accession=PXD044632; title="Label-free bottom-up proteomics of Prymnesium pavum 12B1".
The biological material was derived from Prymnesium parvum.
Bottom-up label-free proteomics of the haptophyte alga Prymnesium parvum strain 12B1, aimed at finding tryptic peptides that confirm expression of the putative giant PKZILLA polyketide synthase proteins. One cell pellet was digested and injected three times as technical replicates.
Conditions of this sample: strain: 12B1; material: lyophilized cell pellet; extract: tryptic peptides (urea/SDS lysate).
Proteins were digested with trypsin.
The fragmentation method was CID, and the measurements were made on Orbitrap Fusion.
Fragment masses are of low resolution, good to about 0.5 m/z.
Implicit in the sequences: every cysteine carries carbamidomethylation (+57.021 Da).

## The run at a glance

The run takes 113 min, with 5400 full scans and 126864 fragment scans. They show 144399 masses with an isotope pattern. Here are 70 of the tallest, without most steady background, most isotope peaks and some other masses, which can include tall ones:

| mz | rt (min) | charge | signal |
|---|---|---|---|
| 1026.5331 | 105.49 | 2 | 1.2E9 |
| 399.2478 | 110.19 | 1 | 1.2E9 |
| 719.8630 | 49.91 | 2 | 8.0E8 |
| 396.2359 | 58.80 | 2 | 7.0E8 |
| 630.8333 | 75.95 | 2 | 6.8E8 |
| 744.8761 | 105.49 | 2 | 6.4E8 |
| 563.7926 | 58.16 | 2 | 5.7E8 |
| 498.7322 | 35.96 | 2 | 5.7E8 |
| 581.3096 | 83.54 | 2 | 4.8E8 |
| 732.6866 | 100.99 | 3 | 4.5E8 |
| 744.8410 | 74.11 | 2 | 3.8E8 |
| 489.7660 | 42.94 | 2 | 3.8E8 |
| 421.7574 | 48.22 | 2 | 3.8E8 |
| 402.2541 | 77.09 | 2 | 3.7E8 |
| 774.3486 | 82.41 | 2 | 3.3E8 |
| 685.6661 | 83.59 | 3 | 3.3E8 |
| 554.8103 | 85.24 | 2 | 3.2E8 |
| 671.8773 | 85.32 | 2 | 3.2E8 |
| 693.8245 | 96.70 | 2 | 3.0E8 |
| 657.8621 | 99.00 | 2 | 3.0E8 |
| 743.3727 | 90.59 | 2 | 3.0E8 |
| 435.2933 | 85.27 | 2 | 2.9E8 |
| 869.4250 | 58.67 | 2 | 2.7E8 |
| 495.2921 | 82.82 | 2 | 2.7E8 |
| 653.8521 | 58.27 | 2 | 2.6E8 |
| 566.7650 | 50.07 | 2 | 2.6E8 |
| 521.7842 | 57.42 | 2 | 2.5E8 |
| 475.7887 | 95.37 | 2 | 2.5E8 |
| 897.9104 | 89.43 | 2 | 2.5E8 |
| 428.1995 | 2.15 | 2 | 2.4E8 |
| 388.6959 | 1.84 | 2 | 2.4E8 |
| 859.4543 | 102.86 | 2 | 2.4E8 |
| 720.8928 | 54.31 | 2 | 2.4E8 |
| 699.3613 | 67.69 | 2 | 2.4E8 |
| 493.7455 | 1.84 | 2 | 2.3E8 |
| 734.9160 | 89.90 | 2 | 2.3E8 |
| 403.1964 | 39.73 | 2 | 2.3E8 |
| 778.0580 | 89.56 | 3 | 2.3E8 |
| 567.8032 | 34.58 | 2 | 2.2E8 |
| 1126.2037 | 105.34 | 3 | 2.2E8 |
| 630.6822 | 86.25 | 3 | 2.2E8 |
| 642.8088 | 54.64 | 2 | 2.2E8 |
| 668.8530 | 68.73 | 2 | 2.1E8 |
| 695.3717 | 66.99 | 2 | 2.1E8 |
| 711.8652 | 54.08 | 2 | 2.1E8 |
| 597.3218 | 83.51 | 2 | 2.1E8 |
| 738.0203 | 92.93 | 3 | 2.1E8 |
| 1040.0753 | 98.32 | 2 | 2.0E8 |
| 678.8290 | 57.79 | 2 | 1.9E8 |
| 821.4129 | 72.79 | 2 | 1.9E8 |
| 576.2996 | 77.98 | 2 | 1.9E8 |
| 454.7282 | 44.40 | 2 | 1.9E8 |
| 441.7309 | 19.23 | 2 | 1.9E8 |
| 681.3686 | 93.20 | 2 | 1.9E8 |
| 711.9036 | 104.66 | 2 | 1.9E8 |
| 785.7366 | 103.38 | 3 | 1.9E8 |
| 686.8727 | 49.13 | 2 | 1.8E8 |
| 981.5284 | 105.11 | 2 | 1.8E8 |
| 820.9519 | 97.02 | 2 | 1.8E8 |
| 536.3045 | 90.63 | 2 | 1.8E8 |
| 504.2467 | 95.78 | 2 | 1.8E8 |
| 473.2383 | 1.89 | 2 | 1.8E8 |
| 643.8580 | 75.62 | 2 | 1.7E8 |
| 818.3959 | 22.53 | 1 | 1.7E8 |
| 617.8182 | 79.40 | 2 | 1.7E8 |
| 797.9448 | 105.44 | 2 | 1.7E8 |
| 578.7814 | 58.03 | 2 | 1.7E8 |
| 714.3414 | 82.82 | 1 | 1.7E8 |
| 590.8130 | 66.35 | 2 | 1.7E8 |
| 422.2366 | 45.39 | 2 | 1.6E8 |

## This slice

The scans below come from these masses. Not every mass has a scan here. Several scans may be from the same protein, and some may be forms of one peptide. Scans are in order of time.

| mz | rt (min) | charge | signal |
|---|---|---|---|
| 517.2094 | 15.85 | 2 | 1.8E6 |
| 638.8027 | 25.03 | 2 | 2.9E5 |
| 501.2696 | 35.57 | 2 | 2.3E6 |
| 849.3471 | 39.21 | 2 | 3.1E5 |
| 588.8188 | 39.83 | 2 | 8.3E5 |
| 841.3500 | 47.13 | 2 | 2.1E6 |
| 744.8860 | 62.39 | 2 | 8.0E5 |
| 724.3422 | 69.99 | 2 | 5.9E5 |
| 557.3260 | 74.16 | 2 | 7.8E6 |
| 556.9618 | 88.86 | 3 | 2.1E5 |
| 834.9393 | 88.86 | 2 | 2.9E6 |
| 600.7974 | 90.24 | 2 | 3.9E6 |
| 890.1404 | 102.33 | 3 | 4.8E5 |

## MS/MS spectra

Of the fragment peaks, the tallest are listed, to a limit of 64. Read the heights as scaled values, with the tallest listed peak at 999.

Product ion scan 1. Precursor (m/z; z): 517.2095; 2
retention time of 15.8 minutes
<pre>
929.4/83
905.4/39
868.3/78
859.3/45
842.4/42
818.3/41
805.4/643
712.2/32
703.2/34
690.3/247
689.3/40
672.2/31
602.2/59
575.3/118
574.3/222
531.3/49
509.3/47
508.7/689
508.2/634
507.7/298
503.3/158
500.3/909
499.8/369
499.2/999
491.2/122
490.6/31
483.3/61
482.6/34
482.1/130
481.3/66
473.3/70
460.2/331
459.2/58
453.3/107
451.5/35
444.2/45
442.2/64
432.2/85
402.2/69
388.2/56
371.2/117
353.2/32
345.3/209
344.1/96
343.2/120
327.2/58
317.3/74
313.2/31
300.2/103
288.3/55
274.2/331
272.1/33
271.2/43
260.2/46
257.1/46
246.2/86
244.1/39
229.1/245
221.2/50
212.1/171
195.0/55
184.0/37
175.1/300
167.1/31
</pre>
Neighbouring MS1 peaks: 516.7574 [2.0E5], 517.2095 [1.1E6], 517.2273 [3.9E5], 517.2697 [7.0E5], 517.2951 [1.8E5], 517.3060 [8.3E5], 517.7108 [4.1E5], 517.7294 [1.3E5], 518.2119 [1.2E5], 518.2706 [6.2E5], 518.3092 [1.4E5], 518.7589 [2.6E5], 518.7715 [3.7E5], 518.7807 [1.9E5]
Ions assigned: y1 +R (175.1); y4 +QAE (503.3); y5 +A (574.3); y6 +D (689.3); b4 (460.2); b5 +A (531.3); b8 +QAE (859.3); b2-H2O (212.1); b3-H2O (327.2); b4-H2O (442.2); b8-NH3 (842.4); a3 (317.3); a4 (432.2); b3 or y6++ (345.3); p-H2O++ (508.2)
Likeliest peptide: NDDDAQAER (0.95)
From: 6-phosphogluconolactonase (AB1Y20_021701, A0AB34JKZ1)

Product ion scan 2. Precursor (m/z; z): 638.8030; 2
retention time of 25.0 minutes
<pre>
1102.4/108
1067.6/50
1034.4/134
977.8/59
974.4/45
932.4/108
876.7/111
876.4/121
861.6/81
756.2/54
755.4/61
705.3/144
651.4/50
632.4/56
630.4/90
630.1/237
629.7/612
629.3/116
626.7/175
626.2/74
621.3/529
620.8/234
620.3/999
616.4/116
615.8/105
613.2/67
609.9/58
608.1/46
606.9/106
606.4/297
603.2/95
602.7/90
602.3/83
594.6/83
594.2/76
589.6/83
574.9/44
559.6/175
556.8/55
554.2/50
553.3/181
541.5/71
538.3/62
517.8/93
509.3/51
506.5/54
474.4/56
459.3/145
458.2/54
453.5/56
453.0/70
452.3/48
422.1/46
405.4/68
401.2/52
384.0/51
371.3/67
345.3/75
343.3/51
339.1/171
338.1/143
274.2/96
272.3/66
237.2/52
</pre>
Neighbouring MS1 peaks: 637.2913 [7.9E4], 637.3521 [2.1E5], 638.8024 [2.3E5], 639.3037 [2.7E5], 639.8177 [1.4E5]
Ions assigned: y2 +VR (274.2); y3 +A (345.3); y4 +N (459.3); y5 +M[+15.9949] (606.4); y6 +V (705.3); y8 +GN (876.4); y10 +GT (1034.4); y10++ (517.8); y11++ +A (553.3); b5 (401.2); b6 +G (458.2); b10 (932.4); b12 +AV (1102.4); p-H2O++ (629.7)
Likeliest peptide: GNAGTGNVM[+15.9949]NAVR (0.99)
From: pyridoxal 5'-phosphate synthase (glutamine hydrolyzing) (AB1Y20_006409, A0AB34J3V0)

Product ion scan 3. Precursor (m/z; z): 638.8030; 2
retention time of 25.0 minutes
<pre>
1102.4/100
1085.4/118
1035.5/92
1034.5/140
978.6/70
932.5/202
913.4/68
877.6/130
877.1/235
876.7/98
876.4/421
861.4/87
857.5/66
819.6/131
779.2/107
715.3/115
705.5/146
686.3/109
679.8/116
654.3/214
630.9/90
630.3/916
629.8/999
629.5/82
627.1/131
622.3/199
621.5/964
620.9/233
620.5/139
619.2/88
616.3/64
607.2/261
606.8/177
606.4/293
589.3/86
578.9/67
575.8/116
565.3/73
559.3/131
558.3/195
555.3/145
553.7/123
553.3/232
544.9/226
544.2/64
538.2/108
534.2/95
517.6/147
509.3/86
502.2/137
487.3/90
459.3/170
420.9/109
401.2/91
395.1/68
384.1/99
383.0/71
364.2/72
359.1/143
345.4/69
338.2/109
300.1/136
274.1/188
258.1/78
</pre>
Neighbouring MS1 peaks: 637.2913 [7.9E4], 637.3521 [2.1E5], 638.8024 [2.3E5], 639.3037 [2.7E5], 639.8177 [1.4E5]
Same precursor as scan 2 and at about the same time. The peaks in common include that scan's y2, y3, y4, y5, y6, y8, y10 and y11++.
Ions assigned: y2 +VR (274.1); y3 +A (345.4); y4 +N (459.3); y5 +M[+15.9949] (606.4); y6 +V (705.5); y7 +N (819.6); y8 +G (876.4); y10 +GT (1034.5); y11++ +A (553.3); b4 (300.1); b5 +T (401.2); b10 (932.5); b12 +AV (1102.4); y5-NH3 (589.3); b5-H2O (383.0); b5-NH3 (384.1); b7-NH3 (555.3); b8-NH3 (654.3); b12-NH3 (1085.4); p-H2O++ (629.8); y10 iso1 (1035.5)
Likeliest peptide: GNAGTGNVM[+15.9949]NAVR (0.99)
From: pyridoxal 5'-phosphate synthase (glutamine hydrolyzing) (AB1Y20_006409, A0AB34J3V0)

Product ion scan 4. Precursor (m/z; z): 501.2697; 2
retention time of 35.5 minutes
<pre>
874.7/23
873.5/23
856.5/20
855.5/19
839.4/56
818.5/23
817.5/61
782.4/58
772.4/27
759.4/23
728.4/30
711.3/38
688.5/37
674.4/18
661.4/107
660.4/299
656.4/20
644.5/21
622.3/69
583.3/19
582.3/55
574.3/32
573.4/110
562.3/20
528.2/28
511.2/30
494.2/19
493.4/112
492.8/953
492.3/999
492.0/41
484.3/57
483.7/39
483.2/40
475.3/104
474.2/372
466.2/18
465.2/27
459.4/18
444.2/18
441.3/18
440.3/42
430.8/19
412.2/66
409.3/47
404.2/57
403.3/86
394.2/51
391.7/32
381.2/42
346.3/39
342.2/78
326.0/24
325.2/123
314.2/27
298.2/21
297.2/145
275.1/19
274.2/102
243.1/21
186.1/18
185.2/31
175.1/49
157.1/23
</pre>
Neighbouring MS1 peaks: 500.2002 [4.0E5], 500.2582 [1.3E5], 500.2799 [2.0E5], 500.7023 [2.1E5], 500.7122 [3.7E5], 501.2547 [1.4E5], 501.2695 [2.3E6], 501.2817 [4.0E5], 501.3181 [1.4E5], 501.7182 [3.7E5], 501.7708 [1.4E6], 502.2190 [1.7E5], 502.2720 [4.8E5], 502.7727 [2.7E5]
Ions assigned: y1 +R (175.1); y2 +V (274.2); y3 +E (403.3); y4 +A (474.2); y5 +V (573.4); y6 +S (660.4); y7 +V (759.4); y9 +GG (873.5); b3 +QGG (243.1); b4 +V (342.2); b6 +SV (528.2); b8 +AE (728.4); y1-H2O (157.1); y9-H2O (855.5); y9-NH3 (856.5); b4-NH3 (325.2); b5-NH3 (412.2); b6-NH3 (511.2); b7-NH3 (582.3); b8-NH3 (711.3); a4 (314.2); p-H2O++ (492.3); y4 iso1 (475.3); y5 iso1 (574.3); b7-NH3 iso1 (583.3); y6 iso1 (661.4)
Likeliest peptide: QGGVSVAEVR (0.99)
From: pyridoxal 5'-phosphate synthase (glutamine hydrolyzing) (AB1Y20_006409, A0AB34J3V0)

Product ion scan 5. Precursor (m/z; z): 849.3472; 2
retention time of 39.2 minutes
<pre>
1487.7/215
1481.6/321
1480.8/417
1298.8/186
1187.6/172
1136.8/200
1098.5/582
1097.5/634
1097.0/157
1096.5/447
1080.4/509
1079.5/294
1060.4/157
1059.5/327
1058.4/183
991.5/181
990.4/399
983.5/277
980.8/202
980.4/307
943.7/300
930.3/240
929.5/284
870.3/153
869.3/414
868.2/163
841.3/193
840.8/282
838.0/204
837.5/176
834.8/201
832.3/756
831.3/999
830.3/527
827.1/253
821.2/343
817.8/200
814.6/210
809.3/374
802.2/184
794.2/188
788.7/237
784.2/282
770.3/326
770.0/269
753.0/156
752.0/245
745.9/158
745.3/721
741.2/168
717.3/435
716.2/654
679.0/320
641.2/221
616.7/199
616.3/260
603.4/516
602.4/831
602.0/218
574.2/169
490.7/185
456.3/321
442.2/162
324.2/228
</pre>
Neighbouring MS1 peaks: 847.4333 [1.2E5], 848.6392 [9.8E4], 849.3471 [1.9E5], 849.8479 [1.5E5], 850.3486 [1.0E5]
Ions assigned: y5 (602.4); y6 +N (716.2); y7 +N (830.3); y8 +V (929.5); y9 +E (1058.4); y10 +E (1187.6); b7 (868.2); b9 +NN (1096.5); b9-NH3 (1079.5); a6 (741.2)
Likeliest peptide: AM[+15.9949]YEEEVNNPDNEK (0.90)
From: ATP synthase subunit d, mitochondrial (AB1Y20_010103, A0AB34K7X9)

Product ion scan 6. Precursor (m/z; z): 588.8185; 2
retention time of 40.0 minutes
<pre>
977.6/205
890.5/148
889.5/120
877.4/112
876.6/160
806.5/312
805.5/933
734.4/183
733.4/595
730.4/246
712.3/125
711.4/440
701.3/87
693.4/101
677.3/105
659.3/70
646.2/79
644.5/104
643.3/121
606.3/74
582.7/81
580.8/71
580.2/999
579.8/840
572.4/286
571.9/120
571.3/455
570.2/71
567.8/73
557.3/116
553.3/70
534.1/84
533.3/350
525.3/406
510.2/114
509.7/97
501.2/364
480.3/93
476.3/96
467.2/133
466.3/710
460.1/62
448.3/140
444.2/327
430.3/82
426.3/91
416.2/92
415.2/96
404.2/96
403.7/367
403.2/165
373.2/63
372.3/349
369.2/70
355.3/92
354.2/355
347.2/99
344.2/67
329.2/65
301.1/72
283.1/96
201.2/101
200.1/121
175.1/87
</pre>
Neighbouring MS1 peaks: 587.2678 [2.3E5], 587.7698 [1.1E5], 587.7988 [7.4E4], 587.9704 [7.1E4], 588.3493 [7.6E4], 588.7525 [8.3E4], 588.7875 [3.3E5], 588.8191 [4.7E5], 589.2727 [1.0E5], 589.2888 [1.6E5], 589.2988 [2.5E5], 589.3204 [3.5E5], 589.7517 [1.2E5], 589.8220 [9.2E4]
Ions assigned: y1 +R (175.1); y3 +PP (369.2); y4 +P (466.3); y7 +PLE (805.5); y7++ (403.7); y8 +A (876.6); y9 +T (977.6); y10++ +Q (553.3); b2 +AQ (200.1); b3 +T (301.1); b4 +A (372.3); b7 +PLE (711.4); y4-H2O (448.3); b4-H2O (354.2); b7-H2O (693.4); a4 (344.2); p-H2O++ (580.2); b4 iso1 (373.2); y4 iso1 (467.2); b7 iso1 (712.3); y7 iso1 (806.5); y8 iso1 (877.4)
Likeliest peptide: AQTAPLEPPPR (0.99)
From: pyridoxal 5'-phosphate synthase (glutamine hydrolyzing) (AB1Y20_006409, A0AB34J3V0)

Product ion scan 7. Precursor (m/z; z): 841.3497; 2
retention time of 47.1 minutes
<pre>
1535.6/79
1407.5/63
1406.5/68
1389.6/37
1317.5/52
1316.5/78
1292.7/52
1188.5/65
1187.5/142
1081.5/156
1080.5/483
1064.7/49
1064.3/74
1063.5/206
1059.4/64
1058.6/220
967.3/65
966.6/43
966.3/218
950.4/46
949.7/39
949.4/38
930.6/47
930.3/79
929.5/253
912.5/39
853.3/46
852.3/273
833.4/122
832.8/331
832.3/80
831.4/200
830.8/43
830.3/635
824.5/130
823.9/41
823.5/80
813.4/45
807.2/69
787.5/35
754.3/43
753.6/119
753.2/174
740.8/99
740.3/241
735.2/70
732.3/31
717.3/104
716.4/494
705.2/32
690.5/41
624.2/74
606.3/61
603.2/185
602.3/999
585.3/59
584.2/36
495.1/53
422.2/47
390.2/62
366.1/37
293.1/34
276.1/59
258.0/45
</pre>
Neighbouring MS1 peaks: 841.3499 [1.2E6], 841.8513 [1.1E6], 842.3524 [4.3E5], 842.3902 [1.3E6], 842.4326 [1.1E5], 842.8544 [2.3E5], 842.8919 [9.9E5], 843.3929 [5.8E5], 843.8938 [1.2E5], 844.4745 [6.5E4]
Compared with scan 5, the neutral mass is about 16.00 Da lighter. Shared peaks include that scan's y5, y6, y7, y8, y9 and y10. Moved by the same mass: that scan's b7 to 852.3, b9 to 1080.5.
Ions assigned: y2 +EK (276.1); y3 +N (390.2); y5 +PD (602.3); y6 +N (716.4); y7 +N (830.3); y8 +V (929.5); y9 +E (1058.6); y10 +E (1187.5); y11 +E (1316.5); y12++ +Y (740.3); b3 +AMY (366.1); b4 +E (495.1); b5 +E (624.2); b6 +E (753.2); b7 +V (852.3); b8 +N (966.3); b9 +N (1080.5); b12 +PDN (1406.5); b13 +E (1535.6); y2-H2O (258.0); y5-H2O (584.2); y7-NH3 (813.4); y8-NH3 (912.5); b5-H2O (606.3); b6-H2O (735.2); b8-NH3 (949.4); b9-NH3 (1063.5); b12-NH3 (1389.6); y5 iso1 (603.2); y6 iso1 (717.3); b7 iso1 (853.3); y9 iso1 (1059.4); b9-NH3 iso1 (1064.3); b9 iso1 (1081.5); y10 iso1 (1188.5); y11 iso1 (1317.5); b12 iso1 (1407.5)
Likeliest peptide: AMYEEEVNNPDNEK (0.99)
From: ATP synthase subunit d, mitochondrial (AB1Y20_010103, A0AB34K7X9)

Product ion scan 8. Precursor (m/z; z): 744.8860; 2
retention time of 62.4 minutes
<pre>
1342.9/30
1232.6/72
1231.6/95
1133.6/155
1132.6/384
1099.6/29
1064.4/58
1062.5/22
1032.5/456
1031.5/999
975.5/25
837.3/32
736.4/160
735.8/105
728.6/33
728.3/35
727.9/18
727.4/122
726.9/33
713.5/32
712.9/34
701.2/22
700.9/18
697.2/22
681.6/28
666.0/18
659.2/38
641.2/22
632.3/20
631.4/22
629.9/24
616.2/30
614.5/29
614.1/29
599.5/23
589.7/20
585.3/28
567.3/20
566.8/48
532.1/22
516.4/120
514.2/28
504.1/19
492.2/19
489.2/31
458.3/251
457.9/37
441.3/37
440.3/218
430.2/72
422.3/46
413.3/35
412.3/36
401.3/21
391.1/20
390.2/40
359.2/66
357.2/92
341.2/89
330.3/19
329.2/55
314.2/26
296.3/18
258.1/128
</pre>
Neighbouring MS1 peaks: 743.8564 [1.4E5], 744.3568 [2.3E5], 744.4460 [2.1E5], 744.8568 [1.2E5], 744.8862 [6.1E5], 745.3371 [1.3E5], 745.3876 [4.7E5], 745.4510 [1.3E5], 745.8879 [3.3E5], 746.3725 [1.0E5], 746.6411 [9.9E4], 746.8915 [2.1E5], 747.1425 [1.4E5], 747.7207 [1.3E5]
Ions assigned: y4 (390.2); y5 +V (489.2); y7++ +EV (359.2); y10 +PCG (1031.5); y10++ (516.4); y11 +T (1132.6); y11++ (566.8); y12 +V (1231.6); b3 +TGV (258.1); b4 +V (357.2); b5 +T (458.3); b11 (1099.6); b5-H2O (440.3); b7-H2O (697.2); a4 (329.2); a5 (430.2); p-H2O++ (735.8); b5-H2O iso1 (441.3); y10 iso1 (1032.5); y11 iso1 (1133.6); y12 iso1 (1232.6)
Likeliest peptide: TGVVTPCGEVVSGVK (0.99)
From: 6-phosphogluconolactonase (AB1Y20_021701, A0AB34JKZ1)

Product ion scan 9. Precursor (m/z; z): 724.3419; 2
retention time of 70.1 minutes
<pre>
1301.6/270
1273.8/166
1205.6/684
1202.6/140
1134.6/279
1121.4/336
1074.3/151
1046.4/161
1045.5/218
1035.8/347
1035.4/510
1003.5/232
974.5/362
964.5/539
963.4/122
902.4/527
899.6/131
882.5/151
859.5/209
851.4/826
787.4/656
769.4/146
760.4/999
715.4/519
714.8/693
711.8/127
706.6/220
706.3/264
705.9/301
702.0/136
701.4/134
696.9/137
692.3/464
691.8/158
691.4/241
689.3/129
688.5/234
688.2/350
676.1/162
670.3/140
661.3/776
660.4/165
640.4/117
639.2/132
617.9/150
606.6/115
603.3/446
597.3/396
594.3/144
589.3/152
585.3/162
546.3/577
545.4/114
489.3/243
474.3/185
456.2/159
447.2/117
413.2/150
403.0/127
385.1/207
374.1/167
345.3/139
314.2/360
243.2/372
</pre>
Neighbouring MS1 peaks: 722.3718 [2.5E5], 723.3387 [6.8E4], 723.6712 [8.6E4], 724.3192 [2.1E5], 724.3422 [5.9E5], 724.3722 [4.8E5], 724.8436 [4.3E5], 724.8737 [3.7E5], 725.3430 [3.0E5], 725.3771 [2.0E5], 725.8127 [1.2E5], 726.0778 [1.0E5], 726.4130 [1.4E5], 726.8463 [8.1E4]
Ions assigned: y3 +QAR (374.1); y4 +D (489.3); y5 +G (546.3); y6 +D (661.3); y7 +V (760.4); y8 +V (859.5); y9 +D (974.5); y10 +M[+15.9949] (1121.4); y11++ +I (617.9); b5 (474.3); b6 +D (589.3); b8 +VV (787.4); b9 +D (902.4); b12 +GDQ (1202.6); b5-H2O (456.2); b7-H2O (670.3); b8-H2O (769.4); a7 (660.4); p-H2O++ (715.4)
Likeliest peptide: GGVIM[+15.9949]DVVDGDQAR (0.99)
From: pyridoxal 5'-phosphate synthase (glutamine hydrolyzing) (AB1Y20_006409, A0AB34J3V0)

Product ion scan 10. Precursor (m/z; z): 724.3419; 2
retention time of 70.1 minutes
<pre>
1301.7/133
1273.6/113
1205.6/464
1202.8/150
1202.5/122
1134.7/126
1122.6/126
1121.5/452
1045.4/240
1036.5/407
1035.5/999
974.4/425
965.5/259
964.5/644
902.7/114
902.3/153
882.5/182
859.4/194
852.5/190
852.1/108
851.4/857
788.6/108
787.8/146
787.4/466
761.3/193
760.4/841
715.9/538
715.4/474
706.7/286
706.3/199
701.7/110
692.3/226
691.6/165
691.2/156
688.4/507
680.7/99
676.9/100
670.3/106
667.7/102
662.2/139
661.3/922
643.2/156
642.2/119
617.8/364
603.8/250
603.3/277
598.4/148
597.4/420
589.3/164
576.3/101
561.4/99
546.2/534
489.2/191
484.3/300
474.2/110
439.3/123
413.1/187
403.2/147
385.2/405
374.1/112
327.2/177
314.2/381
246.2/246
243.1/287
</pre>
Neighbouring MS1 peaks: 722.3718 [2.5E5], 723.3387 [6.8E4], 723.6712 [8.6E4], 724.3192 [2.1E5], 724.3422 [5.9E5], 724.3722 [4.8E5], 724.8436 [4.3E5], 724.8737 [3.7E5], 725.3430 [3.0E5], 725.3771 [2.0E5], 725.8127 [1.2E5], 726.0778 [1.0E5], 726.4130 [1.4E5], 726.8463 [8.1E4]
The same precursor as scan 9 and at about the same time. The peaks in common include that scan's y4, y5, y6, y7, y8, y9, y10 and y11++.
Ions assigned: y2 +AR (246.2); y4 +DQ (489.2); y5 +G (546.2); y6 +D (661.3); y7 +V (760.4); y8 +V (859.4); y9 +D (974.4); y10 +M[+15.9949] (1121.5); y11++ +I (617.8); b4 (327.2); b5 +M[+15.9949] (474.2); b6 +D (589.3); b7 +V (688.4); b8 +V (787.4); b9 +D (902.3); b12 +GDQ (1202.5); b13 +A (1273.6); b7-H2O (670.3); y10++ or a6 (561.4); p-H2O++ (715.4); y6 iso1 (662.2); y7 iso1 (761.3); y10 iso1 (1122.6)
Likeliest peptide: GGVIM[+15.9949]DVVDGDQAR (0.99)
From: pyridoxal 5'-phosphate synthase (glutamine hydrolyzing) (AB1Y20_006409, A0AB34J3V0)

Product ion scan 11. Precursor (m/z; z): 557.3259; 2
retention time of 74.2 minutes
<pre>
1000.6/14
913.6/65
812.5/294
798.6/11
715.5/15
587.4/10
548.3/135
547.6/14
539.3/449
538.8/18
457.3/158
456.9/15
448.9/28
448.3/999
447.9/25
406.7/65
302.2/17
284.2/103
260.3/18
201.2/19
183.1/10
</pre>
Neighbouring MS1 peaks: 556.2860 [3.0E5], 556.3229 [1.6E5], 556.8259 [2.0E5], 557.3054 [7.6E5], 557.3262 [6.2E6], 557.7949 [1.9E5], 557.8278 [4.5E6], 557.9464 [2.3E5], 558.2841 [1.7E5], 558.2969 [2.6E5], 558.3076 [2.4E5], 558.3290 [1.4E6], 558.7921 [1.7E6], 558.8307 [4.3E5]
Ions assigned: y2 +IK (260.3); y8 (812.5); y8++ (406.7); y9 +T (913.6); y9++ (457.3); b2 +IS (201.2); b3 +T (302.2); y9-H2O++ (448.3); b2-H2O (183.1); b3-H2O (284.2); p-H2O++ (548.3)
Likeliest peptide: ISTPGAVDLIK (0.99)
From: ATP synthase subunit d, mitochondrial (AB1Y20_010103, A0AB34K7X9)

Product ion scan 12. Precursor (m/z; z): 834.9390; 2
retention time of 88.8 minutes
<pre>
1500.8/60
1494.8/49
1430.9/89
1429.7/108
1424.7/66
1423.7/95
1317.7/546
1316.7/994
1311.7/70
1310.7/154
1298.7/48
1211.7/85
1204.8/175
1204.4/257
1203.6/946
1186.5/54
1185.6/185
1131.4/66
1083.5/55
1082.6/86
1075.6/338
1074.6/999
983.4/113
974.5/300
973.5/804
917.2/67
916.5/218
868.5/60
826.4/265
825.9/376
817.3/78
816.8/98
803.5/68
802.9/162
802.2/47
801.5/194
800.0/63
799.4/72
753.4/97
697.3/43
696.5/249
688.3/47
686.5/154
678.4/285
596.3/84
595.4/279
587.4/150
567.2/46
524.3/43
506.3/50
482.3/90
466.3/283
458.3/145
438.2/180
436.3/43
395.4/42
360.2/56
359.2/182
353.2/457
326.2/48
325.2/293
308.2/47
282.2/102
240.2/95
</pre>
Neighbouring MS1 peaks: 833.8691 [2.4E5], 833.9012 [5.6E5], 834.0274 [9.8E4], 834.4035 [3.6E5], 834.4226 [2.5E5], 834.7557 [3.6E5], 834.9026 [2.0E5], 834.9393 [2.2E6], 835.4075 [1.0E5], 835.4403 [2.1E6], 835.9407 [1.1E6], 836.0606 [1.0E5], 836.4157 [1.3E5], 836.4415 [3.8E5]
Ions assigned: y3 +LAR (359.2); y4 +V (458.3); y5 +E (587.4); y6 +V (686.5); y7 +D (801.5); y8 +D (916.5); y9 +G (973.5); y10 +T (1074.6); y11 +E (1203.6); y12 +I (1316.7); y13 +I (1429.7); y14 +A (1500.8); y15++ +P (799.4); b3 +APA (240.2); b4 +I (353.2); b5 +I (466.3); b6 +E (595.4); b7 +T (696.5); b8 +G (753.4); b9 +D (868.5); b10 +D (983.4); b11 +V (1082.6); b12 +E (1211.7); b13 +V (1310.7); b14 +L (1423.7); b15 +A (1494.8); y11-H2O (1185.6); y12-H2O (1298.7); b7-H2O (678.4); a4 (325.2); a6 (567.2); p-H2O++ (825.9); y3 iso1 (360.2); b6 iso1 (596.3); b7 iso1 (697.3); y9 iso1 (974.5); y10 iso1 (1075.6); b11 iso1 (1083.5); y11-H2O iso1 (1186.5); y11 iso1 (1204.4); b13 iso1 (1311.7); y12 iso1 (1317.7); b14 iso1 (1424.7); y13 iso1 (1430.9)
Likeliest peptide: APAIIETGDDVEVLAR (0.99)
From: pyridoxal 5'-phosphate synthase (glutamine hydrolyzing) (AB1Y20_006409, A0AB34J3V0)

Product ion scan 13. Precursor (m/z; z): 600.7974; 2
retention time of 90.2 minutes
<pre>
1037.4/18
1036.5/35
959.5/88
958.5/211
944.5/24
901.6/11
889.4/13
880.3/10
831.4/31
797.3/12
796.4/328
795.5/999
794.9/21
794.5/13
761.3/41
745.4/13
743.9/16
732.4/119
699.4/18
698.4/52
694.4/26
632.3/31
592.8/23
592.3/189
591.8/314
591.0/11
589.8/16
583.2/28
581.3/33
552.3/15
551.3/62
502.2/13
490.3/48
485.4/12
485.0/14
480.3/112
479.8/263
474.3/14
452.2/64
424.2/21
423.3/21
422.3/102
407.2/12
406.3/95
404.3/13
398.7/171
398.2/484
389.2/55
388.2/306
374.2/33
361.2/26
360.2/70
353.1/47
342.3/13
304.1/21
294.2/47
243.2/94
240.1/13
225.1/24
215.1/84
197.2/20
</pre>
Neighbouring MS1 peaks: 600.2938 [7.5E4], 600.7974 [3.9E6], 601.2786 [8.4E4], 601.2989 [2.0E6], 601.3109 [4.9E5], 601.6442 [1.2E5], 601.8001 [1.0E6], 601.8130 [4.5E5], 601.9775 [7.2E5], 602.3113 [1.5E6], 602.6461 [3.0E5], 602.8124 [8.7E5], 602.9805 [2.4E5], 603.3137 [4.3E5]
Ions assigned: y2 +FK (294.2); y3 +Q (422.3); y4 +E (551.3); y5 +F (698.4); y6 +P (795.5); y6++ (398.2); y7 +Y (958.5); y7++ (479.8); b2 +EI (243.2); b3 +Y (406.3); b2-H2O (225.1); b3-H2O (388.2); b5-H2O (632.3); b6-H2O (761.3); b8-H2O (1036.5); a2 (215.1); p-H2O++ (591.8); b3-H2O iso1 (389.2); b3 iso1 (407.2); y3 iso1 (423.3); y4 iso1 (552.3); y5 iso1 (699.4); y6 iso1 (796.4); y7 iso1 (959.5)
Likeliest peptide: EIYPFEQFK (0.99)
From: ATP synthase subunit d, mitochondrial (AB1Y20_010103, A0AB34K7X9)

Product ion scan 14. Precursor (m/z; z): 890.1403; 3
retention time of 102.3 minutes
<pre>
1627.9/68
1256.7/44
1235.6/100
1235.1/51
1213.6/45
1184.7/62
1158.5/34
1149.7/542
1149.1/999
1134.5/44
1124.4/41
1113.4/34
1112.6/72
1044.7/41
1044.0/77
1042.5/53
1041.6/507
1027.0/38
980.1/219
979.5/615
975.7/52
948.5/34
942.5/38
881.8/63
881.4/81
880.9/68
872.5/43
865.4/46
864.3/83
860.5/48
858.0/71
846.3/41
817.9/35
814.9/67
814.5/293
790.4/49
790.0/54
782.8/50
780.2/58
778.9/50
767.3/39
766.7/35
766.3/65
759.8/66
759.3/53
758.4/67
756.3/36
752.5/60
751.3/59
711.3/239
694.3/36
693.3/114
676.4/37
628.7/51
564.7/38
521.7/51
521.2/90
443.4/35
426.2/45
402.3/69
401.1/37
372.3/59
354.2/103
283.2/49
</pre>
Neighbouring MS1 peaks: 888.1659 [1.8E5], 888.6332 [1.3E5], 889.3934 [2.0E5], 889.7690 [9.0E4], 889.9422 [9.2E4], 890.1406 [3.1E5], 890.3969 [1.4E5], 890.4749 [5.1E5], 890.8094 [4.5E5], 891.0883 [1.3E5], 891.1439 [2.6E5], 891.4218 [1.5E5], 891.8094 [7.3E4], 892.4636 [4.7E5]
Compared with scan 6, this peptide measures about 1491.78 Da heavier. Recurring here: that scan's b4 and b7. Moved by the same mass, divided by the ion's charge: scan 6's y7++ to 1149.1 (y22++ here).
Ions assigned: y4 (402.3); y8 (758.4); y10 +PW (1041.6); y10++ (521.2); y11 +A (1112.6); y19++ (979.5); y20++ +E (1044.0); y22++ +PL (1149.1); y23++ +A (1184.7); y24++ +T (1235.6); b4 (372.3); b7 +PLE (711.3); b15++ (778.9); b16 +A (1627.9); b16++ (814.5); b3-H2O (283.2); b4-H2O (354.2); b7-H2O (693.3); y10 iso1 (1042.5)
Likeliest peptide: AQTAPLEPPPRVEAVAPWAAVDGLGR (0.90)
From: pyridoxal 5'-phosphate synthase (glutamine hydrolyzing) (AB1Y20_006409, A0AB34J3V0)

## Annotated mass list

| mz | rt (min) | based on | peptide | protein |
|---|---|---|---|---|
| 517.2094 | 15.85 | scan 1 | NDDDAQAER | 6-phosphogluconolactonase (A0AB34JKZ1) |
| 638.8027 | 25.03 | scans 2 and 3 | GNAGTGNVM[+15.9949]NAVR | pyridoxal 5'-phosphate synthase (glutamine hydrolyzing) (A0AB34J3V0) |
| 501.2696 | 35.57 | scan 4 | QGGVSVAEVR | pyridoxal 5'-phosphate synthase (glutamine hydrolyzing) (A0AB34J3V0) |
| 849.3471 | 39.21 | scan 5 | AM[+15.9949]YEEEVNNPDNEK | ATP synthase subunit d, mitochondrial (A0AB34K7X9) |
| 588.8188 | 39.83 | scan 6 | AQTAPLEPPPR | pyridoxal 5'-phosphate synthase (glutamine hydrolyzing) (A0AB34J3V0) |
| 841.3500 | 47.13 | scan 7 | AMYEEEVNNPDNEK | ATP synthase subunit d, mitochondrial (A0AB34K7X9) |
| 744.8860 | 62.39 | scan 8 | TGVVTPCGEVVSGVK | 6-phosphogluconolactonase (A0AB34JKZ1) |
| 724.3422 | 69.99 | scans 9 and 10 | GGVIM[+15.9949]DVVDGDQAR | pyridoxal 5'-phosphate synthase (glutamine hydrolyzing) (A0AB34J3V0) |
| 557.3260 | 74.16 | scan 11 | ISTPGAVDLIK | ATP synthase subunit d, mitochondrial (A0AB34K7X9) |
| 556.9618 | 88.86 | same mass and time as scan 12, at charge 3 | APAIIETGDDVEVLAR | pyridoxal 5'-phosphate synthase (glutamine hydrolyzing) (A0AB34J3V0) |
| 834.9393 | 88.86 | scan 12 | APAIIETGDDVEVLAR | pyridoxal 5'-phosphate synthase (glutamine hydrolyzing) (A0AB34J3V0) |
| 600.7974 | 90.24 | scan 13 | EIYPFEQFK | ATP synthase subunit d, mitochondrial (A0AB34K7X9) |
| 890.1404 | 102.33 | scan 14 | AQTAPLEPPPRVEAVAPWAAVDGLGR | pyridoxal 5'-phosphate synthase (glutamine hydrolyzing) (A0AB34J3V0) |

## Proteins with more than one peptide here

- Scans 1 and 8: 2 peptides of 6-phosphogluconolactonase (AB1Y20_021701, A0AB34JKZ1). These scans cover residues 315-323 and 361-375 of its 569 residues.
- Scans 2, 3, 4, 6, 9, 10, 12 and 14: 6 peptides of pyridoxal 5'-phosphate synthase (glutamine hydrolyzing) (AB1Y20_006409, A0AB34J3V0). These scans cover residues 58-67, 184-199, 246-271, 286-299 and 417-429 of its 572 residues.
- Scans 5, 7, 11 and 13: 3 peptides of ATP synthase subunit d, mitochondrial (AB1Y20_010103, A0AB34K7X9). These scans cover residues 45-53 and 108-132 of its 217 residues.